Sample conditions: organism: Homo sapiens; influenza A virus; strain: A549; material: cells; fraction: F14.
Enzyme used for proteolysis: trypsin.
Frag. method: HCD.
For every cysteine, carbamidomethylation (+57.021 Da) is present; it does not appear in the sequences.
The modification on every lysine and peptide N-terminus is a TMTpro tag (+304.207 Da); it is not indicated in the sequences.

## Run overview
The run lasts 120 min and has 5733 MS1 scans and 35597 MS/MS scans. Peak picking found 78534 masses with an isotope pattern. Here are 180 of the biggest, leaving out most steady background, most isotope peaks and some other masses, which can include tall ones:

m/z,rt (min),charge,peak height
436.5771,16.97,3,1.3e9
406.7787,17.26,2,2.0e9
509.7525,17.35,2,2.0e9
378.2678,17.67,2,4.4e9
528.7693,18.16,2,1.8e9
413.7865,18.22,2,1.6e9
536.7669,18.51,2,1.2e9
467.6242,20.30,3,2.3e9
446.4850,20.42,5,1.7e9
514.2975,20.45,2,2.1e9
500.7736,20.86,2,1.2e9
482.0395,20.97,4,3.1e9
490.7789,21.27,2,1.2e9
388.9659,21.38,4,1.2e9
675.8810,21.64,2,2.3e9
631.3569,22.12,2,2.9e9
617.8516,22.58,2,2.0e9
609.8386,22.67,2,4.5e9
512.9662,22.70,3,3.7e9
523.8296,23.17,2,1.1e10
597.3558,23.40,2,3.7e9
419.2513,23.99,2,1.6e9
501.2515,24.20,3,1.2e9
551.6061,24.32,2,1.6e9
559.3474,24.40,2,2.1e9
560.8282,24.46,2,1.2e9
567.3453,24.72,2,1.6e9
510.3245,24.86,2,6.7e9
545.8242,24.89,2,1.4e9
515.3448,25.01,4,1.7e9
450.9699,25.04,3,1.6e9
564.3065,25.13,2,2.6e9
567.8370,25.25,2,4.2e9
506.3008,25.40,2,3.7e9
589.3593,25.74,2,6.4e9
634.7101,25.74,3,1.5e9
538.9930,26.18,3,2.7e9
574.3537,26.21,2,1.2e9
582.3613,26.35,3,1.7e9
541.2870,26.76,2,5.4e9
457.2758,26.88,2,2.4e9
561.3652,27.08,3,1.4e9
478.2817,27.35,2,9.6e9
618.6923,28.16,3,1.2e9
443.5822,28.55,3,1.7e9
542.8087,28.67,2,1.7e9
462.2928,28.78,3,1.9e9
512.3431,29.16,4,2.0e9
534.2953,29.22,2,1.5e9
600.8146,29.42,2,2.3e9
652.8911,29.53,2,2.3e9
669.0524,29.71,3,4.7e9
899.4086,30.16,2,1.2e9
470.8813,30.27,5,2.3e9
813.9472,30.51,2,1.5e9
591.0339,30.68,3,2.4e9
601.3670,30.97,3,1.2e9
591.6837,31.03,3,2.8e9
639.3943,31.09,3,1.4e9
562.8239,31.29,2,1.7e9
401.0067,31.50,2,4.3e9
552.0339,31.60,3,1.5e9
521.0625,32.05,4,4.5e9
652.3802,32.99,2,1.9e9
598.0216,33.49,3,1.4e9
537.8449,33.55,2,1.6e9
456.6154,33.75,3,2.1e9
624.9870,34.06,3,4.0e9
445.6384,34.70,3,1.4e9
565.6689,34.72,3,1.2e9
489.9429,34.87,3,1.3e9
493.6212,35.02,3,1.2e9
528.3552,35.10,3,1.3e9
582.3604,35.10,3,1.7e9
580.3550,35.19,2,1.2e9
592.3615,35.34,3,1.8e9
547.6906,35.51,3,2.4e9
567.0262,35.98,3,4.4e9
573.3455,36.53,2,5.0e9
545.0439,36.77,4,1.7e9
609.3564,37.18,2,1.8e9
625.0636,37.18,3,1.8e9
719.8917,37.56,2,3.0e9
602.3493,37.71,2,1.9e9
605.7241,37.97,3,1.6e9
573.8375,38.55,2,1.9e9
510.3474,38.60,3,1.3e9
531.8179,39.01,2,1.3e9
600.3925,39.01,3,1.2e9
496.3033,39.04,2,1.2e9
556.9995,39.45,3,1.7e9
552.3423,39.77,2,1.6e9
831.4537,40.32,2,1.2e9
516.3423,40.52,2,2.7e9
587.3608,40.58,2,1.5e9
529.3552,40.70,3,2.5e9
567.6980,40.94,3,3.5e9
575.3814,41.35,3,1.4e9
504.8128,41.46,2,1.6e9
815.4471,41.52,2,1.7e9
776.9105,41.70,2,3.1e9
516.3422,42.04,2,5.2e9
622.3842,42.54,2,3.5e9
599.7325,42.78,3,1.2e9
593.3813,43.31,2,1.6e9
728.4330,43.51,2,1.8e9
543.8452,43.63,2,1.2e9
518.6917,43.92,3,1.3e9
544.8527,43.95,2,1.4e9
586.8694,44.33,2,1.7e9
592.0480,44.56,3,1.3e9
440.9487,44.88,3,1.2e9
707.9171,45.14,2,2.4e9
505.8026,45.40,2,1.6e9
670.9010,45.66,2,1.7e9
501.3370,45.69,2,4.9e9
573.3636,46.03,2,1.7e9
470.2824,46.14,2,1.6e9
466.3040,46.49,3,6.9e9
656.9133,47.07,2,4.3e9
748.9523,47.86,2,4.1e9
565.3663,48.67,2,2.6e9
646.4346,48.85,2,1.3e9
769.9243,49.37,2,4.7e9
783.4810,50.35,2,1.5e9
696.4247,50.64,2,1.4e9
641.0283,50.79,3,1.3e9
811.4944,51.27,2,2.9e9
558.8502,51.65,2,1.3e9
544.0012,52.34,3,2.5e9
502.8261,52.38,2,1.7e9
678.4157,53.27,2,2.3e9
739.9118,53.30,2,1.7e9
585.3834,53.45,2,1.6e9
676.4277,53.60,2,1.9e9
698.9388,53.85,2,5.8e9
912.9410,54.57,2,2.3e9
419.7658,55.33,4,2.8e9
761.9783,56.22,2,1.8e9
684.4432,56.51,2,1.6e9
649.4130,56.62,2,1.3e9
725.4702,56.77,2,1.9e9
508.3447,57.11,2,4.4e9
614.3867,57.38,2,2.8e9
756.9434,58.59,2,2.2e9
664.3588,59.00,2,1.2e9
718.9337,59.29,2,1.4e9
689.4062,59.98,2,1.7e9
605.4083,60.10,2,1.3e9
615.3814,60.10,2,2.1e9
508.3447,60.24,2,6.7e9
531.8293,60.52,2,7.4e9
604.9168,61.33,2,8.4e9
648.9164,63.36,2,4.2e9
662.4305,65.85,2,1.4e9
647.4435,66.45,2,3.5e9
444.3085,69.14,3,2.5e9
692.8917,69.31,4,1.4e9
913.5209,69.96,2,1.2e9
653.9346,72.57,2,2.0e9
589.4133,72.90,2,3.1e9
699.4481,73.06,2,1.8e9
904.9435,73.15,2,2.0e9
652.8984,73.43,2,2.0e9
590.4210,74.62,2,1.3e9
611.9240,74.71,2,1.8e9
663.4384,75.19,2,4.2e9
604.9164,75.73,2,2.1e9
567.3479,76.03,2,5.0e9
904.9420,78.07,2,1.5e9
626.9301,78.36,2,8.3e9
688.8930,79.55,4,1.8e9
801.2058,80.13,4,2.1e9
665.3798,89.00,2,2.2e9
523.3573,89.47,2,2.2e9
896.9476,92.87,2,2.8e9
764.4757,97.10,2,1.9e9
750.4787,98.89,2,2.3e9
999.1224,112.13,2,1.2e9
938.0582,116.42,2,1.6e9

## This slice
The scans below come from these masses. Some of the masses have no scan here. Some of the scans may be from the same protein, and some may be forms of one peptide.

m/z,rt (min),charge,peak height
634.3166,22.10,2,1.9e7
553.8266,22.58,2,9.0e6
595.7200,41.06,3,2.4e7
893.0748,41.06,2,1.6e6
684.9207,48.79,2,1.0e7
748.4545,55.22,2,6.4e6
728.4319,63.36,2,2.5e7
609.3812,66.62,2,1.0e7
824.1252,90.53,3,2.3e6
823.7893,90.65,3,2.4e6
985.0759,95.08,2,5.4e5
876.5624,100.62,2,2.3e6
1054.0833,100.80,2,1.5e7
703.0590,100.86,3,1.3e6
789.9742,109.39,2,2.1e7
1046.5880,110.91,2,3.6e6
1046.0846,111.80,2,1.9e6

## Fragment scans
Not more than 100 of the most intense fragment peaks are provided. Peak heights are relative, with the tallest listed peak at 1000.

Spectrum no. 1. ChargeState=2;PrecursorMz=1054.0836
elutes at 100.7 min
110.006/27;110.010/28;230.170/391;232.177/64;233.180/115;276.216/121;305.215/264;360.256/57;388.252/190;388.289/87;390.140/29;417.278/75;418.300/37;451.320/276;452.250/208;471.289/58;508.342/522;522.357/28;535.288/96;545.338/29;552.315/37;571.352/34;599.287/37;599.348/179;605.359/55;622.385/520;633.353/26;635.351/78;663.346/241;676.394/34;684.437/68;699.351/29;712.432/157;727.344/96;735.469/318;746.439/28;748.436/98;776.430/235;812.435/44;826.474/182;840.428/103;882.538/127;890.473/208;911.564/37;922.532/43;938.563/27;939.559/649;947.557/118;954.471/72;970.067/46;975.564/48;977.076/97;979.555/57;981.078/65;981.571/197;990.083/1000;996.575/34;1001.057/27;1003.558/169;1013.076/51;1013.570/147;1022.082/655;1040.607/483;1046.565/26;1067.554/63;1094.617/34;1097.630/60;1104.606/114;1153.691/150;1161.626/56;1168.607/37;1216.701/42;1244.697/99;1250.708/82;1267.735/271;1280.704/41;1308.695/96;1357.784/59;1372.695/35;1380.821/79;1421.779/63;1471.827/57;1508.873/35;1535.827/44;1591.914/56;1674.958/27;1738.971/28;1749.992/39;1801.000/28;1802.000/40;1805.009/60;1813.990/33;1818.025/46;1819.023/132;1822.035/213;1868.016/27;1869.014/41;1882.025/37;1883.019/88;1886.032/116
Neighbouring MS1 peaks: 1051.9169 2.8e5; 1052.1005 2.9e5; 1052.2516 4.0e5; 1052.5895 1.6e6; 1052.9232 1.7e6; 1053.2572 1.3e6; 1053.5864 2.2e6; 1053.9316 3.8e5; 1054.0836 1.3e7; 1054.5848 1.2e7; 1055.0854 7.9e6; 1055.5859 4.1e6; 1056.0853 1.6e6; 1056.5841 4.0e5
Peak labels: y1+ +K at 451.320, y2+ +G at 508.342, y3+ +N at 622.385, y4+ +L at 735.469, y5+ +F at 882.538, y6+ +G at 939.559, y7+ +T at 1040.607, y8+ +L at 1153.691, y9+ +N at 1267.735, y10+ +I at 1380.821, y11+ +Q at 1508.873, b1+ +M[Oxidation] at 452.250, b2+ +M[Oxidation] at 599.287, b3+ +Q at 727.344, b4+ +I at 840.428, b5+ +N at 954.471, b6+ +L at 1067.554, b7+ +T at 1168.607, b9+ +GF at 1372.695, y3-NH3+ at 605.359, y6-NH3+ at 922.532, y9-NH3+ at 1250.708, y12-CH4SO+ at 1591.914, b2-CH4SO+ at 535.288, b3-CH4SO+ at 663.346, b4-CH4SO+ at 776.430, b5-CH4SO+ at 890.473, b6-CH4SO+ at 1003.558, b7-CH4SO+ at 1104.606, b8-CH4SO+ at 1161.626, b9-CH4SO+ at 1308.695, b10-CH4SO+ at 1421.779, b11-CH4SO+ at 1535.827, a3+ at 699.351, a4+ at 812.435, precursor-CH4SO++ at 1022.082, cleaved tag at 305.215
Match: M[Oxidation]M[Oxidation]QINLTGFLNGK
P(correct): 0.99
Runners-up: nothing close

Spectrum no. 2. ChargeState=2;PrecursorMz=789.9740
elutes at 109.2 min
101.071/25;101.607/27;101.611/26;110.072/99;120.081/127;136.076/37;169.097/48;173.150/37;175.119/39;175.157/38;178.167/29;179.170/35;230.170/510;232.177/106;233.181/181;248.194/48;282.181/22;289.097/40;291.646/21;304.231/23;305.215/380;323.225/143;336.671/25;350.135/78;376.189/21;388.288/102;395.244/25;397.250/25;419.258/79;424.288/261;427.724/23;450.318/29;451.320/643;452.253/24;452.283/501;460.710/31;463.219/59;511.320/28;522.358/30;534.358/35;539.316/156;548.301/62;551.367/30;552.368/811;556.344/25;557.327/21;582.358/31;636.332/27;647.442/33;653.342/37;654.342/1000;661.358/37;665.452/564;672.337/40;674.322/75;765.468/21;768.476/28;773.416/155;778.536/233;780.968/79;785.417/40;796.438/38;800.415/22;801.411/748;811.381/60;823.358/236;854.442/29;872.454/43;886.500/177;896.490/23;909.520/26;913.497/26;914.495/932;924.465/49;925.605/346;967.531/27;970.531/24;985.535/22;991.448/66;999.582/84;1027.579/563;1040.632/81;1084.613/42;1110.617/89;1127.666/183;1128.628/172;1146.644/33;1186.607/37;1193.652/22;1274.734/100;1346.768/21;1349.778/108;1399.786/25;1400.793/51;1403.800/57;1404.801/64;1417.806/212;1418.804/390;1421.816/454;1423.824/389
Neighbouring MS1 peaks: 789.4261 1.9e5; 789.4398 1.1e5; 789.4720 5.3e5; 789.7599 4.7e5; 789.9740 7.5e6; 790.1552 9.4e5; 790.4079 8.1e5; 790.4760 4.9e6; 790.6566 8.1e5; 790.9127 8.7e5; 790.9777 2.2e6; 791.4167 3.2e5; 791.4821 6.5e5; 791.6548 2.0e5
Peak labels: y1+ +K at 451.320, y2+ +T at 552.368, y3+ +L at 665.452, y4+ +L at 778.536, y5+ +F at 925.605, y6+ +D at 1040.632, y7+ +S at 1127.666, b1+ +F at 452.283, b2+ +S at 539.316, b3+ +D at 654.342, b4+ +F at 801.411, b5+ +L at 914.495, b6+ +L at 1027.579, b7+ +T at 1128.628, y2-H2O+ at 534.358, y3-H2O+ at 647.442, b3-H2O+ at 636.332, b5-H2O+ at 896.490, b7-H2O+ at 1110.617, a1+ at 424.288, a2+ at 511.320, a4+ at 773.416, a5+ at 886.500, a6+ at 999.582, precursor-H2O++ at 780.968, SDF internal at 350.135, DFL internal at 376.189, SDFL internal at 463.219, imm. F at 120.081, cleaved tag at 305.215
Match: FSDFLLTK
P(correct): 0.99
Runners-up: nothing close

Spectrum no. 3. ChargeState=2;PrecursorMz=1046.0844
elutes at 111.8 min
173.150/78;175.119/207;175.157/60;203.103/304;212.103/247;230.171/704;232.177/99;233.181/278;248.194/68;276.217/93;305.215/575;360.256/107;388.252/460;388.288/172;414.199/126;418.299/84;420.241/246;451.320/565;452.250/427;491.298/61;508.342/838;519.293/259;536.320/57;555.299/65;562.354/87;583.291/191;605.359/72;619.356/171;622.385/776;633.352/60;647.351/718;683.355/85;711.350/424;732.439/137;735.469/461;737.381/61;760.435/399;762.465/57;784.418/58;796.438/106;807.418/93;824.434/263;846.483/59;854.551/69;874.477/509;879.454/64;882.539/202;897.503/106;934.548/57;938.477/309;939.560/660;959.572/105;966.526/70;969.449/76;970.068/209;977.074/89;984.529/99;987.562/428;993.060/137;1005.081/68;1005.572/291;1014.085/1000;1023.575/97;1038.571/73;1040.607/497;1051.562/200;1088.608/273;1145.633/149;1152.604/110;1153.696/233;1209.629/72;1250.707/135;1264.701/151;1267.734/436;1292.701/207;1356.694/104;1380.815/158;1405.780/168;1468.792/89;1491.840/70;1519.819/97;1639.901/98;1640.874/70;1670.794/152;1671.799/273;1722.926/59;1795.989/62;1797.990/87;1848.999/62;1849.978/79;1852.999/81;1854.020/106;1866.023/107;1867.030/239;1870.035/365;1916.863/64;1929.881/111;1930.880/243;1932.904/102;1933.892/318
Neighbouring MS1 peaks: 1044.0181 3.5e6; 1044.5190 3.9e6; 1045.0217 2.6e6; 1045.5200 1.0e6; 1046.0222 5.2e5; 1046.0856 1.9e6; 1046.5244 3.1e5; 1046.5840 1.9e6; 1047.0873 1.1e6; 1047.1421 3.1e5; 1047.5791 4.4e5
Against scan 1, this peptide measures about 16.00 Da lighter. Recurring here: scan 1's y3+, y4+, y5+, y6+, y7+, y8+, y9+ and y10+. Moved by the same mass: scan 1's b2+ to 583.291, b3+ to 711.350, b4+ to 824.434, b5+ to 938.477, b6+ to 1051.562.
Peak labels: y1+ +K at 451.320, y2+ +G at 508.342, y3+ +N at 622.385, y4+ +L at 735.469, y5+ +F at 882.539, y6+ +G at 939.560, y7+ +T at 1040.607, y8+ +L at 1153.696, y9+ +N at 1267.734, y10+ +I at 1380.815, b1+ +M[Oxidation] at 452.250, b2+ +M at 583.291, b3+ +Q at 711.350, b4+ +I at 824.434, b5+ +N at 938.477, b6+ +L at 1051.562, b7+ +T at 1152.604, b8+ +G at 1209.629, b9+ +F at 1356.694, y3-NH3+ at 605.359, y7-NH3+ at 1023.575, y9-NH3+ at 1250.707, y11-NH3+ at 1491.840, b2-CH4SO+ at 519.293, b3-CH4SO+ at 647.351, b4-CH4SO+ at 760.435, b5-CH4SO+ at 874.477, b6-CH4SO+ at 987.562, b7-CH4SO+ at 1088.608, b8-CH4SO+ at 1145.633, b9-CH4SO+ at 1292.701, b10-CH4SO+ at 1405.780, b11-CH4SO+ at 1519.819, a2+ at 555.299, a3+ at 683.355, a4+ at 796.438, precursor-CH4SO++ at 1014.085, cleaved tag at 305.215
Match: M[Oxidation]MQINLTGFLNGK
P(correct): 0.99
Runners-up: nothing close

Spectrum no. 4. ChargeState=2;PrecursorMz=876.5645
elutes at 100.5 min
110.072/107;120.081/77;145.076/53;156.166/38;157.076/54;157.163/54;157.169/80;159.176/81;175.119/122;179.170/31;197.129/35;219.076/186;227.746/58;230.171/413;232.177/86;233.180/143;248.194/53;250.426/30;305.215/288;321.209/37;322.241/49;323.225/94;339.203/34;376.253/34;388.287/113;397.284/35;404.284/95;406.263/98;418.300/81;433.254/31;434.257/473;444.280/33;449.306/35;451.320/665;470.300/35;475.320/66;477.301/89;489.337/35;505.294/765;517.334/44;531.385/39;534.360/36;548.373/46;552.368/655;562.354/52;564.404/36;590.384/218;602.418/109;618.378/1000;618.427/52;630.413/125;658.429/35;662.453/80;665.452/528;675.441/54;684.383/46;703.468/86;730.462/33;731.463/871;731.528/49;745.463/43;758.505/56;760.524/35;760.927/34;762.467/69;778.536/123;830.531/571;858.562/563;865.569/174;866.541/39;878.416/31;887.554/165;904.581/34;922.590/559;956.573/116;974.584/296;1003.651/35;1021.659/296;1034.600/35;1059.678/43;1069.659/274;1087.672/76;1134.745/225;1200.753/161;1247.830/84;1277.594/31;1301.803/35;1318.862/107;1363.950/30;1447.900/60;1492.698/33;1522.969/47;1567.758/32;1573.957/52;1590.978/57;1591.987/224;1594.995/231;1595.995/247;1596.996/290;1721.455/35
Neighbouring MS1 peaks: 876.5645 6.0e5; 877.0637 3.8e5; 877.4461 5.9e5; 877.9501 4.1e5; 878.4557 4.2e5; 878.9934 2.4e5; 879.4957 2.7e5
Peak labels: y1+ +K at 451.320, y2+ +T at 552.368, y3+ +I at 665.452, y4+ +I at 778.536, y5+ +S at 865.569, y6+ +G at 922.590, y7+ +V at 1021.659, y8+ +I at 1134.745, y9+ +I at 1247.830, y10+ +A at 1318.862, b1+ +E at 434.257, b2+ +A at 505.294, b3+ +I at 618.378, b4+ +I at 731.463, b5+ +V at 830.531, b6+ +G at 887.554, b7+ +S at 974.584, b8+ +I at 1087.672, b9+ +I at 1200.753, b10+ +T at 1301.803, y2-H2O+ at 534.360, y4-H2O+ at 760.524, y6-H2O+ at 904.581, y7-H2O+ at 1003.651, b7-H2O+ at 956.573, b8-H2O+ at 1069.659, a1+ at 406.263, a2+ at 477.301, a3+ at 590.384, a4+ at 703.468, a8+ at 1059.678, AIIV internal at 397.284, cleaved tag at 305.215
Match: EAIIVGSIITK
P(correct): 0.99
Runners-up: nothing close

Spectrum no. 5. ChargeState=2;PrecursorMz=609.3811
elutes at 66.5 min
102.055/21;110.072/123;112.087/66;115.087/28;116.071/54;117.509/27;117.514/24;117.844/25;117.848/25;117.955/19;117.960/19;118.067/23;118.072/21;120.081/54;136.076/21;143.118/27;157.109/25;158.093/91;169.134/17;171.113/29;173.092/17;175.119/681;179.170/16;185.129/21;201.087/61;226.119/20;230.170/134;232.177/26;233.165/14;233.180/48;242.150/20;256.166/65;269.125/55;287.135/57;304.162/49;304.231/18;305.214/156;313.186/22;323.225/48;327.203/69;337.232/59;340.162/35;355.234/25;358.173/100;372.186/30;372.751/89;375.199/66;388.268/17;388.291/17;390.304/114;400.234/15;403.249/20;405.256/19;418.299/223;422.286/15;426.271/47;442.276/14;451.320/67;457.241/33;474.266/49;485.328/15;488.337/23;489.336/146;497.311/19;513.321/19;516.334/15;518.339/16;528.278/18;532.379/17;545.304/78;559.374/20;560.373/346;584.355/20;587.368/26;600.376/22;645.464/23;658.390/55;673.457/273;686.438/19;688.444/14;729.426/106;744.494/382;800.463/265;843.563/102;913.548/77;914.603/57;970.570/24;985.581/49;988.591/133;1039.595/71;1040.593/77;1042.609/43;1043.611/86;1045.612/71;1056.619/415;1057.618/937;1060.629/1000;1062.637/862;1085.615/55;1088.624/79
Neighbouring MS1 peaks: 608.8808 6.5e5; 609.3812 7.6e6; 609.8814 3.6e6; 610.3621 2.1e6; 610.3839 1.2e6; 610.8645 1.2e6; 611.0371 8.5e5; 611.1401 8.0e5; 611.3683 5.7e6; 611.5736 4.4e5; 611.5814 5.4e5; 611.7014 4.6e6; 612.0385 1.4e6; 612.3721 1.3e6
Peak labels: y1+ +R at 175.119, y2+ +E at 304.162, y3+ +A at 375.199, y4+ +V at 474.266, y5+ +A at 545.304, y6+ +I at 658.390, y7+ +A at 729.426, y8+ +A at 800.463, b1+ +L at 418.299, b2+ +A at 489.336, b3+ +A at 560.373, b4+ +I at 673.457, b5+ +A at 744.494, b6+ +V at 843.563, b7+ +A at 914.603, y1-H2O+ at 157.109, y1-NH3+ at 158.093, y2-NH3+ at 287.135, y3-NH3+ at 358.173, y4-NH3+ at 457.241, y5-NH3+ at 528.278, a1+ at 390.304, a3+ at 532.379, a4+ at 645.464, precursor-H2O++ at 600.376, AVA internal at 242.150, AAI internal at 256.166, AAIA internal at 327.203, AIAV internal at 355.234, imm. E at 102.055, imm. R-NH3 at 112.087, cleaved tag at 305.214
Match: LAAIAVAER
P(correct): 0.99
Runners-up: nothing close

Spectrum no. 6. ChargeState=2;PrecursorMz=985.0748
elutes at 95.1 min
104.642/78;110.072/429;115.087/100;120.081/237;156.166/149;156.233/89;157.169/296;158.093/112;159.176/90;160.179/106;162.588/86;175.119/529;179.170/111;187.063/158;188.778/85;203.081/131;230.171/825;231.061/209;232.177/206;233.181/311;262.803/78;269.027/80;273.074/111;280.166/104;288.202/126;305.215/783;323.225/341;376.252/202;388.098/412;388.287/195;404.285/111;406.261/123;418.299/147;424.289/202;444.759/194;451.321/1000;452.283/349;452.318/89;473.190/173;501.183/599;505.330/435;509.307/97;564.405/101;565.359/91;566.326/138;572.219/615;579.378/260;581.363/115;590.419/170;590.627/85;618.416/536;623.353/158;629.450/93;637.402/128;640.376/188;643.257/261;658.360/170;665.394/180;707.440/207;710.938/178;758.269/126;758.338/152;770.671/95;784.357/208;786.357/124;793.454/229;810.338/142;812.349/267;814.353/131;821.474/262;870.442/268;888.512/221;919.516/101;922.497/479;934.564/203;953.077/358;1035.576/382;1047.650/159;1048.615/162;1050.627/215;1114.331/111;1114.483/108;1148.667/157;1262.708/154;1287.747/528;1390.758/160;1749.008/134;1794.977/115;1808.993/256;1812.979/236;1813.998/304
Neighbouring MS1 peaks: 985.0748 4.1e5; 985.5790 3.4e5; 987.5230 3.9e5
Peak labels: y1+ +K at 451.321, y2+ +Q at 579.378, y3+ +Q at 707.440, y4+ +N at 821.474, y5+ +L at 934.564, y6+ +L at 1047.650, b1+ +F at 452.283, b2+ +G at 509.307, b3+ +G at 566.326, b4+ +V at 665.394, b5+ +Q at 793.454, b6+ +E at 922.497, b7+ +L at 1035.576, b8+ +L at 1148.667, b9+ +N at 1262.708, b10+ +Q at 1390.758, a1+ at 424.289, a4+ at 637.402, imm. F at 120.081, cleaved tag at 305.215
Match: FGGVQELLNQQK
P(correct): 0.99
Runners-up: nothing close

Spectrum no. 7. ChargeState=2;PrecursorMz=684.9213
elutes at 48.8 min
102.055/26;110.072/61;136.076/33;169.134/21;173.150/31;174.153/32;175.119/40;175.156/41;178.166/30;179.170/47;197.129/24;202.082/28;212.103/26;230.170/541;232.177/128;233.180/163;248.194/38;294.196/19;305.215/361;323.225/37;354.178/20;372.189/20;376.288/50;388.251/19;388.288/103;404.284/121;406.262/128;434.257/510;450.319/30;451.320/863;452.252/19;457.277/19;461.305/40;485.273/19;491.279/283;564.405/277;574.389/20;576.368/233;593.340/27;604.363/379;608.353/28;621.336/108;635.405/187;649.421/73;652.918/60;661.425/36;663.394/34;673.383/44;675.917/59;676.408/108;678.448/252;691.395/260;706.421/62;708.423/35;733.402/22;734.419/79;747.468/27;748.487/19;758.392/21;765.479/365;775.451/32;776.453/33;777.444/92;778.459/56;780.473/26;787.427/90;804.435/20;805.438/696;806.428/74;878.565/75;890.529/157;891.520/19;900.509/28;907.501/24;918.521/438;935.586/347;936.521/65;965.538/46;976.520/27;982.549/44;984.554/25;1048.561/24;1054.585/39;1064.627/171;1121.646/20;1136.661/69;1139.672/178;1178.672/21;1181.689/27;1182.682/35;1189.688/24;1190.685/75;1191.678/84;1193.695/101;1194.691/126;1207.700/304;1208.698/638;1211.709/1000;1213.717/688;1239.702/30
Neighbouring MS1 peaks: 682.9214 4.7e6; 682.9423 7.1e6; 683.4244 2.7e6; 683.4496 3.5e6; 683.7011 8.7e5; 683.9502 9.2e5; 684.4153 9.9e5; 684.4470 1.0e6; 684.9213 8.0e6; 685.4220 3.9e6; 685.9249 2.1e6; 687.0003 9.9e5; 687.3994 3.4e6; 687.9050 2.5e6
Peak labels: y1+ +K at 451.320, y2+ +I at 564.405, y3+ +N at 678.448, y4+ +S at 765.479, y5+ +L at 878.565, y6+ +G at 935.586, b1+ +E at 434.257, b2+ +G at 491.279, b3+ +L at 604.363, b4+ +S at 691.395, b5+ +N at 805.438, b6+ +I at 918.521, y3-NH3+ at 661.425, y4-H2O+ at 747.468, b4-H2O+ at 673.383, b5-H2O+ at 787.427, b6-H2O+ at 900.509, a1+ at 406.262, a3+ at 576.368, a5+ at 777.444, a6+ at 890.529, precursor-H2O++ at 675.917, precursor-NH3++ at 676.408, SN internal at 202.082, GLSN internal at 372.189, imm. E at 102.055, cleaved tag at 305.215
Match: EGLSNIK
P(correct): 0.99
Runners-up: nothing close

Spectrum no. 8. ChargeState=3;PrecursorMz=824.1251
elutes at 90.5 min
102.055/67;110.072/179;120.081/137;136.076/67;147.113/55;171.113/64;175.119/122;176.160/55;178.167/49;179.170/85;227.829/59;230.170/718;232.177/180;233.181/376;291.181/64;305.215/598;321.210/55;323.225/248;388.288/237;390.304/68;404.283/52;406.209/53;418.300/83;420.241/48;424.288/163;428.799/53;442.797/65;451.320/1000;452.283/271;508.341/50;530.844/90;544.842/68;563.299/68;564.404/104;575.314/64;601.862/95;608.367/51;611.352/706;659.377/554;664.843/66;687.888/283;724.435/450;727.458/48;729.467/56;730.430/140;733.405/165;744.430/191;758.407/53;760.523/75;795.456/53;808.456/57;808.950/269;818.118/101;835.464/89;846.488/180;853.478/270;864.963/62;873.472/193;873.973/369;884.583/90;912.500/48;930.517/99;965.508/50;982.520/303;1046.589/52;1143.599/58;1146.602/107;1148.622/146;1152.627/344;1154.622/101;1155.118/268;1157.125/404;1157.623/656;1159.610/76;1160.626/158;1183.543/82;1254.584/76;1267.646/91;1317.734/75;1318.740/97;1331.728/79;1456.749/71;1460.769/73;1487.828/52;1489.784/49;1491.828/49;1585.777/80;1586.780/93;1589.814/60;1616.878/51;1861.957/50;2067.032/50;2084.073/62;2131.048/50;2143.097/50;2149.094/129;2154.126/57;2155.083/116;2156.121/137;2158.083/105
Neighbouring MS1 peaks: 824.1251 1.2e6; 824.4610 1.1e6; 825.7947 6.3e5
Peak labels: y1+ +K at 451.320, y2+ +C at 611.352, y3+ +L at 724.435, y4+ +E at 853.478, y5+ +E at 982.520, y7+ +GL at 1152.627, y8+ +D at 1267.646, y11+ +GFN at 1585.777, b1+ +F at 452.283, b2+ +K at 884.583, b2++ at 442.797, b4++ +GF at 544.842, b5++ +N at 601.862, b6+ +D at 1317.734, b6++ at 659.377, b7++ +G at 687.888, b8++ +L at 744.430, b9++ +E at 808.950, b10++ +E at 873.472, y4-H2O+ at 835.464, b10-NH3++ at 864.963, a1+ at 424.288, precursor-NH3+++ at 818.118, GL internal at 171.113, imm. E at 102.055, imm. F at 120.081, cleaved tag at 305.215, b10++ M+1 at 873.973, b6+ M+1 at 1318.740, y11+ M+1 at 1586.780
Match: FKGFNDGLEELCK with an M+1 precursor
P(correct): 0.99
Runners-up: nothing close

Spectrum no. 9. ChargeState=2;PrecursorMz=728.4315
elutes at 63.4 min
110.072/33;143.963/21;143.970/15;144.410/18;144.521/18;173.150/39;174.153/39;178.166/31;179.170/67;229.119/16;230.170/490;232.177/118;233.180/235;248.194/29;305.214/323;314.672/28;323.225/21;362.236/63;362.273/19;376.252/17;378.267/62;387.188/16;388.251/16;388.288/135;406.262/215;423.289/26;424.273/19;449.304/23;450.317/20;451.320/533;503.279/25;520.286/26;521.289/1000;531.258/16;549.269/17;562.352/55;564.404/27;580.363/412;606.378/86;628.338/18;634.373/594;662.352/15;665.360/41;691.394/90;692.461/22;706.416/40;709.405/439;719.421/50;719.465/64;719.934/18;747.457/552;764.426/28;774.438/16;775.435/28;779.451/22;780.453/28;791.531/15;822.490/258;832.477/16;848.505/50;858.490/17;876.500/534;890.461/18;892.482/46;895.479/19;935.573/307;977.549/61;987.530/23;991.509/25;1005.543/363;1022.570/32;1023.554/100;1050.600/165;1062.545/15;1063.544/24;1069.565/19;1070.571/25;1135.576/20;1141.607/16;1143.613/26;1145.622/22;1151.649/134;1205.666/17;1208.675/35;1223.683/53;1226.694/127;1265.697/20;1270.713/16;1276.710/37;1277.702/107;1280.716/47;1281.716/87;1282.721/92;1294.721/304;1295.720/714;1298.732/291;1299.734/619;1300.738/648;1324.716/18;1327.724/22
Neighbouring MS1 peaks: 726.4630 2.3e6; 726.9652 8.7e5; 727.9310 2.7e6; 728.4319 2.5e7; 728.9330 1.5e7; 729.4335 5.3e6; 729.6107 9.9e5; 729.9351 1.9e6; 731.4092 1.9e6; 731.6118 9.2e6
Peak labels: y1+ +K at 451.320, y2+ +E at 580.363, y3+ +E at 709.405, y4+ +L at 822.490, y5+ +L at 935.573, y6+ +D at 1050.600, b1+ +T at 406.262, b2+ +D at 521.289, b3+ +L at 634.373, b4+ +L at 747.457, b5+ +E at 876.500, b6+ +E at 1005.543, y2-H2O+ at 562.352, y3-H2O+ at 691.394, b2-H2O+ at 503.279, b5-H2O+ at 858.490, b6-H2O+ at 987.530, a1+ at 378.267, a3+ at 606.378, a4+ at 719.465, a5+ at 848.505, a6+ at 977.549, precursor-H2O++ at 719.421, DL internal at 229.119, cleaved tag at 305.214
Match: TDLLEEK
P(correct): 0.45
Runners-up: TDLIEEK (0.45); TDILEEK (0.10)

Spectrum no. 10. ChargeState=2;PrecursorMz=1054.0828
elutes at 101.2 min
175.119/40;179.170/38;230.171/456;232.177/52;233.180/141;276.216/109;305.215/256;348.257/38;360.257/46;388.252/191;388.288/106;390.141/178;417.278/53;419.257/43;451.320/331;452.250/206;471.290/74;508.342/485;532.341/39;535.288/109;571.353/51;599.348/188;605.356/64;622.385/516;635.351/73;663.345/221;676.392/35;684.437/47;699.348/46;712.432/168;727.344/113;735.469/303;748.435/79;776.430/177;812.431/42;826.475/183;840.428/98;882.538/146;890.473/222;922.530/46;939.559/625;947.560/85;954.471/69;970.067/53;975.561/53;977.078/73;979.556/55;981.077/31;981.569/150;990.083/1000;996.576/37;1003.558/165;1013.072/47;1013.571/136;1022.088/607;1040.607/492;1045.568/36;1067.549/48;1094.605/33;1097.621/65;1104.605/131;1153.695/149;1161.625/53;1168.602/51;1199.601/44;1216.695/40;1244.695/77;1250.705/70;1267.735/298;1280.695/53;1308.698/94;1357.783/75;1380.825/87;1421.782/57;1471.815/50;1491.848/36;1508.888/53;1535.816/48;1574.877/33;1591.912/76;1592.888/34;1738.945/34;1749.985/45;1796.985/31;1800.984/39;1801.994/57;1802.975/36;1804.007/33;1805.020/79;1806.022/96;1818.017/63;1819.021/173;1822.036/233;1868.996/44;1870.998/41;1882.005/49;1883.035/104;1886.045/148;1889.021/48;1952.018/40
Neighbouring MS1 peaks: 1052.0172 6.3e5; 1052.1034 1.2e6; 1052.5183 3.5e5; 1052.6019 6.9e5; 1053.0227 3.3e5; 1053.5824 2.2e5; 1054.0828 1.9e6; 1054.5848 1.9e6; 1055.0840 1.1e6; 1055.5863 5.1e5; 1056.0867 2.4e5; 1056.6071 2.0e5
Same precursor as scan 1. Recurring here: that scan's y4+, y5+, y6+, y7+, y8+, y9+, y10+ and y11+.
Peak labels: y1+ +K at 451.320, y2+ +G at 508.342, y3+ +N at 622.385, y4+ +L at 735.469, y5+ +F at 882.538, y6+ +G at 939.559, y7+ +T at 1040.607, y8+ +L at 1153.695, y9+ +N at 1267.735, y10+ +I at 1380.825, y11+ +Q at 1508.888, b1+ +M[Oxidation] at 452.250, b3+ +M[Oxidation]Q at 727.344, b4+ +I at 840.428, b5+ +N at 954.471, b6+ +L at 1067.549, b7+ +T at 1168.602, y3-NH3+ at 605.356, y6-NH3+ at 922.530, y9-NH3+ at 1250.705, y11-NH3+ at 1491.848, y12-CH4SO+ at 1591.912, b2-CH4SO+ at 535.288, b3-CH4SO+ at 663.345, b4-CH4SO+ at 776.430, b5-CH4SO+ at 890.473, b6-CH4SO+ at 1003.558, b7-CH4SO+ at 1104.605, b8-CH4SO+ at 1161.625, b9-CH4SO+ at 1308.698, b10-CH4SO+ at 1421.782, b11-CH4SO+ at 1535.816, a3+ at 699.348, a4+ at 812.431, precursor-CH4SO++ at 1022.088, precursor-NH3++ at 1045.568, cleaved tag at 305.215
Match: M[Oxidation]M[Oxidation]QINLTGFLNGK
P(correct): 0.99
Runners-up: nothing close

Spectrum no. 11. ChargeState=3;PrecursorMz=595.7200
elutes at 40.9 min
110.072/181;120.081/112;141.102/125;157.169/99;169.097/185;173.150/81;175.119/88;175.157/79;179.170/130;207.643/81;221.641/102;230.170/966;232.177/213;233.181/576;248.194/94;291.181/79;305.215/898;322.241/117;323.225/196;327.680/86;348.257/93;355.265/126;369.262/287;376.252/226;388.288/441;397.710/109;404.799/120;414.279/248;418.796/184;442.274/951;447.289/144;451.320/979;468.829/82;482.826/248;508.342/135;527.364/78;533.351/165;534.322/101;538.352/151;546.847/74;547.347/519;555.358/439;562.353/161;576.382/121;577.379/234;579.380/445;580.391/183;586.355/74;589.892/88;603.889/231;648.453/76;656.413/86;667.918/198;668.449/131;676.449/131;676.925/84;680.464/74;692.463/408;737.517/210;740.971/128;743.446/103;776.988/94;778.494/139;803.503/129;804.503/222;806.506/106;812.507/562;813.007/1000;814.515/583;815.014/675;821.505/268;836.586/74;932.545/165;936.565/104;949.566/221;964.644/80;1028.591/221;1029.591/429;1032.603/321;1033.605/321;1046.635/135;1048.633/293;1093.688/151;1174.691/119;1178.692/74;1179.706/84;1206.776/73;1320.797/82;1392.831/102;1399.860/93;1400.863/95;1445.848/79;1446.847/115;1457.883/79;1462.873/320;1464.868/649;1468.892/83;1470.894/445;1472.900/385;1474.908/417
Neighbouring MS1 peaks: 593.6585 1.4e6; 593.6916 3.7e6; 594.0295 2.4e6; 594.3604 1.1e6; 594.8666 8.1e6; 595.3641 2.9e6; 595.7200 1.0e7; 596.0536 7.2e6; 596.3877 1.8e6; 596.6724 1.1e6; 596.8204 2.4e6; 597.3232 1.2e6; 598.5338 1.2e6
Peak labels: y1+ +K at 451.320, y2+ +Q at 579.380, y3+ +L at 692.463, y4+ +E at 821.505, y5+ +Q at 949.566, y6+ +V at 1048.633, b1+ +K at 737.517, b1++ at 369.262, b2+ +V at 836.586, b2++ at 418.796, b3+ +Q at 964.644, b3++ at 482.826, b4+ +E at 1093.688, b4++ at 547.347, b5+ +L at 1206.776, b5++ at 603.889, b6++ +Q at 667.918, y2-NH3+ at 562.353, y4-H2O+ at 803.503, y5-NH3+ at 932.545, cleaved tag at 305.215
Match: KVQELQK
P(correct): 0.99
Runners-up: nothing close

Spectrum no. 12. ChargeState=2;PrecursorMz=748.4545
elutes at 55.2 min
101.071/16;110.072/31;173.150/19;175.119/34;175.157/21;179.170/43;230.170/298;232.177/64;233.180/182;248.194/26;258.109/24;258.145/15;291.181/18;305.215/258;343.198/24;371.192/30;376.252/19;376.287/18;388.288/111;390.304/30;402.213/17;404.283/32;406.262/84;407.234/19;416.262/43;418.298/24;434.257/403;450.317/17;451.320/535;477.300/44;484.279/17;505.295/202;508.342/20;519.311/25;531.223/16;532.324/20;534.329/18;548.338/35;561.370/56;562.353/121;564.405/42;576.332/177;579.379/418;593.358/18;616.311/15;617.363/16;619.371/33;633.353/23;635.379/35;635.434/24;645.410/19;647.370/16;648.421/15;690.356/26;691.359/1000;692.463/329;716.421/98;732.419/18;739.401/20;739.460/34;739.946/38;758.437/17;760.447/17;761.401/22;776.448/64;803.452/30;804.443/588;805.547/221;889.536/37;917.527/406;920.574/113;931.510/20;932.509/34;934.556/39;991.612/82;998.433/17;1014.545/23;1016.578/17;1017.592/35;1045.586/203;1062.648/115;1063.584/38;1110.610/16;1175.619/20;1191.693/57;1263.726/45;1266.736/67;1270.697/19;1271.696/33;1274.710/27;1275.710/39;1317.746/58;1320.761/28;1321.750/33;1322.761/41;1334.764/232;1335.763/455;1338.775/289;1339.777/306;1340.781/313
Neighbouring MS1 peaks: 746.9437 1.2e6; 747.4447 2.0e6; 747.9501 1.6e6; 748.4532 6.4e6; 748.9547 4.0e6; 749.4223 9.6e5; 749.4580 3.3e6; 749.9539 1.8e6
Peak labels: y1+ +K at 451.320, y2+ +Q at 579.379, y3+ +I at 692.463, y4+ +I at 805.547, y5+ +D at 920.574, y6+ +A at 991.612, y7+ +A at 1062.648, b1+ +E at 434.257, b2+ +A at 505.295, b3+ +A at 576.332, b4+ +D at 691.359, b5+ +I at 804.443, b6+ +I at 917.527, b7+ +Q at 1045.586, y2-H2O+ at 561.370, y2-NH3+ at 562.353, a1+ at 406.262, a2+ at 477.300, a3+ at 548.338, a5+ at 776.448, a6+ at 889.536, a7+ at 1017.592, precursor-NH3++ at 739.946, AAD internal at 258.109, AADI internal at 371.192, imm. Q at 101.071, cleaved tag at 305.215
Match: EAADIIQK
P(correct): 0.99
Runners-up: nothing close

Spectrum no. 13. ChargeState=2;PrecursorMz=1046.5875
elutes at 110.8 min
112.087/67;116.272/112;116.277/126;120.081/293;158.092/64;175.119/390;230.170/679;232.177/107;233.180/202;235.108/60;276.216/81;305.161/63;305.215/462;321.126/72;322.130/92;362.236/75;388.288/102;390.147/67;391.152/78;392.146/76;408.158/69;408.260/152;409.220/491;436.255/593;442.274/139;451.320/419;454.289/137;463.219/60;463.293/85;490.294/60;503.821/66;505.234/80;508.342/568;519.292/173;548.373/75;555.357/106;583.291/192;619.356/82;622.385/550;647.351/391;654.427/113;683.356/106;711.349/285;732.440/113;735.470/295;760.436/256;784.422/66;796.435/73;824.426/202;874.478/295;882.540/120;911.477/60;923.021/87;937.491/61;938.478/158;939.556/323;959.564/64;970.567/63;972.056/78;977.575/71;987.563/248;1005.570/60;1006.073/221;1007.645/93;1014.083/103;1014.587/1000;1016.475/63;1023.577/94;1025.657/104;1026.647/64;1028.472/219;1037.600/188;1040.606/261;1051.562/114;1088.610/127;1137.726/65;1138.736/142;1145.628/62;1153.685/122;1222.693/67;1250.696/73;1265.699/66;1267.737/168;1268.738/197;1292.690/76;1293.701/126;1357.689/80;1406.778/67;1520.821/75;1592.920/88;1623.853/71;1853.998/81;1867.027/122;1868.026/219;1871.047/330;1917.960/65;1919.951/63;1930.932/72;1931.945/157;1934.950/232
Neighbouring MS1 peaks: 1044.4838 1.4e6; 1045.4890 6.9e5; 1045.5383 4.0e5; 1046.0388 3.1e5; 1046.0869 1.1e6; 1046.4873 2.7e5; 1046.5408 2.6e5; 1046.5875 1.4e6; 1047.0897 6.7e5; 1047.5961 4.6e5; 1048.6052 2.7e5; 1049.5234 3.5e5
Peak labels: y1+ +K at 451.320, y2+ +G at 508.342, y3+ +N at 622.385, y4+ +L at 735.470, y5+ +F at 882.540, y6+ +G at 939.556, y7+ +T at 1040.606, y8+ +L at 1153.685, y9+ +N at 1267.737, b1+ +M at 436.255, b2+ +M[Oxidation] at 583.291, b3+ +Q at 711.349, b4+ +I at 824.426, b5+ +N at 938.478, b6+ +L at 1051.562, y7-NH3+ at 1023.577, y9-NH3+ at 1250.696, b2-CH4SO+ at 519.292, b3-CH4SO+ at 647.351, b4-CH4SO+ at 760.436, b5-CH4SO+ at 874.478, b6-CH4SO+ at 987.563, b7-CH4SO+ at 1088.610, b8-CH4SO+ at 1145.628, a1+ at 408.260, a3+ at 683.356, a4+ at 796.435, precursor-CH4SO++ at 1014.083, imm. F at 120.081, cleaved tag at 305.215, precursor-CH4SO++ M+1 at 1014.587, y9+ M+1 at 1268.738
Match: MM[Oxidation]QINLTGFLNGK with an M+1 precursor
P(correct): 0.98
Runners-up: nothing close

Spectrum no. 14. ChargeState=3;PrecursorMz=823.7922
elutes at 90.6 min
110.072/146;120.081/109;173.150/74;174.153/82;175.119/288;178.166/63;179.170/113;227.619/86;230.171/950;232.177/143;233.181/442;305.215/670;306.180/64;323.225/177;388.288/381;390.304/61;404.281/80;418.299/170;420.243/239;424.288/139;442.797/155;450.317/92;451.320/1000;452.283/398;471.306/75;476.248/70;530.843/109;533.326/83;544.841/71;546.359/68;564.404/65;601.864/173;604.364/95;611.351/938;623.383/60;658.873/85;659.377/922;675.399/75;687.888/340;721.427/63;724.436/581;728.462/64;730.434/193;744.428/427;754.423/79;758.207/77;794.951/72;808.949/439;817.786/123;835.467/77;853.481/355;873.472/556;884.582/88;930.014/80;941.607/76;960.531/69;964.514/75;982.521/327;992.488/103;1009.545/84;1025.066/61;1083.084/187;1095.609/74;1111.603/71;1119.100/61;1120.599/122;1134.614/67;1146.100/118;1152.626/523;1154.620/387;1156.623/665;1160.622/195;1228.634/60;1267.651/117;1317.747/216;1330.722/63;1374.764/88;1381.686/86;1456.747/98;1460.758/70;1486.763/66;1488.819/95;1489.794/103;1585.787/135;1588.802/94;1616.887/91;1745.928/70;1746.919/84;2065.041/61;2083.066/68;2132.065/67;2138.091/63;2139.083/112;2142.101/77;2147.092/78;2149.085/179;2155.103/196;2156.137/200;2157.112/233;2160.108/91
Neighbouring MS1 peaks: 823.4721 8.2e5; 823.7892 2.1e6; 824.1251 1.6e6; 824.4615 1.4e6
Peak labels: y1+ +K at 451.320, y2+ +C at 611.351, y2++ at 306.180, y3+ +L at 724.436, y4+ +E at 853.481, y5+ +E at 982.521, y6+ +L at 1095.609, y7+ +G at 1152.626, y8+ +D at 1267.651, y9+ +N at 1381.686, y11+ +GF at 1585.787, y12++ +K at 1009.545, b1+ +F at 452.283, b2+ +K at 884.582, b2++ at 442.797, b3+ +G at 941.607, b3++ at 471.306, b4++ +F at 544.841, b5++ +N at 601.864, b6+ +D at 1317.747, b6++ at 659.377, b7+ +G at 1374.764, b7++ at 687.888, b8++ +L at 744.428, b9+ +E at 1616.887, b9++ at 808.949, b10+ +E at 1745.928, b10++ at 873.472, b11++ +L at 930.014, y4-H2O+ at 835.467, y5-H2O+ at 964.514, y7-H2O+ at 1134.614, a1+ at 424.288, precursor-H2O+++ at 817.786, imm. F at 120.081, cleaved tag at 305.215, b10+ M+1 at 1746.919
Match: FKGFNDGLEELCK
P(correct): 0.99
Runners-up: nothing close
Probable second peptide in the scan: DLAALGDKVNSLGETAER, 3+, precursor 823.13. Ions: y1+ at 175.119, y4+ at 476.248, b2+ at 533.326, b3+ at 604.364, b4+ at 675.399, b7+ at 960.531

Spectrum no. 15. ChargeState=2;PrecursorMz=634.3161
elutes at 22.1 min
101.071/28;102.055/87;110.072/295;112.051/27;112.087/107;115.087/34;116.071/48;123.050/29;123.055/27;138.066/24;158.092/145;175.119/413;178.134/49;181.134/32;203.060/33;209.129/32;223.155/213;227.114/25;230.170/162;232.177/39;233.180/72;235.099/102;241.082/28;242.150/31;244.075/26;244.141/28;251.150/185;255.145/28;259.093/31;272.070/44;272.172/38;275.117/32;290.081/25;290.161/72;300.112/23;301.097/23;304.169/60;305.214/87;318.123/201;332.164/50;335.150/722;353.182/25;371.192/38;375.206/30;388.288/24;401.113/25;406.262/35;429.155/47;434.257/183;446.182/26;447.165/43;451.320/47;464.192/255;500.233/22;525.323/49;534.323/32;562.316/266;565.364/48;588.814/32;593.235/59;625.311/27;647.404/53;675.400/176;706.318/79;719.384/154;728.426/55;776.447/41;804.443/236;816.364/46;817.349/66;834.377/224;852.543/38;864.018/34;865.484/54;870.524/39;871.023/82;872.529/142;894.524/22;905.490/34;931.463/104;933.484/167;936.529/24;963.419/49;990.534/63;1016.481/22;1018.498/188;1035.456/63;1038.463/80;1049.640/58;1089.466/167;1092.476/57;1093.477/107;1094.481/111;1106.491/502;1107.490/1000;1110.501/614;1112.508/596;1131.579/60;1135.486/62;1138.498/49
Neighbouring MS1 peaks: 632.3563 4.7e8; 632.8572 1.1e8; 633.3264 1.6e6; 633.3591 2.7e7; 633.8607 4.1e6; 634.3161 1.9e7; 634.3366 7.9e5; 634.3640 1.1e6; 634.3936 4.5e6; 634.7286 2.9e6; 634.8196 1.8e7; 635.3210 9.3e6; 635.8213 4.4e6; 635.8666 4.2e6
Peak labels: y1+ +R at 175.119, y2+ +C at 335.150, y3+ +E at 464.192, y4+ +E at 593.235, y5+ +L at 706.318, y6+ +Q at 834.377, b1+ +E at 434.257, b2+ +Q at 562.316, b3+ +L at 675.400, b4+ +E at 804.443, b5+ +E at 933.484, y1-NH3+ at 158.092, y2-NH3+ at 318.123, y3-H2O+ at 446.182, y3-NH3+ at 447.165, y6-H2O+ at 816.364, y6-NH3+ at 817.349, a1+ at 406.262, a2+ at 534.323, a3+ at 647.404, a4+ at 776.447, a5+ at 905.490, precursor-H2O++ at 625.311, QLE-H2O internal at 353.182, QLE internal at 371.192, QLEE internal at 500.233, imm. Q at 101.071, imm. E at 102.055, imm. R-NH3 at 112.087, cleaved tag at 305.214
Match: EQLEECR
P(correct): 0.99
Runners-up: nothing close

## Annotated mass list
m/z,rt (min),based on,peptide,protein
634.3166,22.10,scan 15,EQLEECR,EXOC5
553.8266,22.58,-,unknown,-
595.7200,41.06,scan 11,KVQELQK,EXOC5
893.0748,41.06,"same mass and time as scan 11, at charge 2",KVQELQK,EXOC5
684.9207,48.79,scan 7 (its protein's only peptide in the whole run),EGLSNIK,EEF1AKMT2 (rests on one peptide)
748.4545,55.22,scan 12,EAADIIQK,EXOC5
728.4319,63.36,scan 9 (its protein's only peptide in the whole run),TDLLEEK (I or L uncertain),REV1 (or a close relative) (rests on one peptide)
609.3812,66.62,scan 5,LAAIAVAER,YTHDC2
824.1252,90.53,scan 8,FKGFNDGLEELCK with an M+1 precursor,EXOC7
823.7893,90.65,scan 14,FKGFNDGLEELCK,EXOC7
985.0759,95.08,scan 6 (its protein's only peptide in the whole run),FGGVQELLNQQK,OARD1 (rests on one peptide)
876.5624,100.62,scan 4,EAIIVGSIITK,BYSL
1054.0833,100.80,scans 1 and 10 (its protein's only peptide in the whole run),M[Oxidation]M[Oxidation]QINLTGFLNGK,SRRM1 (rests on one peptide)
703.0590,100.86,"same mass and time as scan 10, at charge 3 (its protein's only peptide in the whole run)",M[Oxidation]M[Oxidation]QINLTGFLNGK,SRRM1 (rests on one peptide)
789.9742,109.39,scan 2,FSDFLLTK,YTHDC2
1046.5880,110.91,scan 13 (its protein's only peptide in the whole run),MM[Oxidation]QINLTGFLNGK with an M+1 precursor,SRRM1 (rests on one peptide)
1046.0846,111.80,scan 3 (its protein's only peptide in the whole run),M[Oxidation]MQINLTGFLNGK,SRRM1 (rests on one peptide)

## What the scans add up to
- Scans 2 and 5: 2 peptides of 3'-5' RNA helicase YTHDC2 (YTHDC2, Q9H6S0). These scans cover residues 251-259 and 324-331 of its 1430 residues.
- Scans 11, 12 and 15: 3 peptides of Exocyst complex component 5 (EXOC5, O00471). These scans cover residues 81-87, 158-165 and 290-296 of its 708 residues.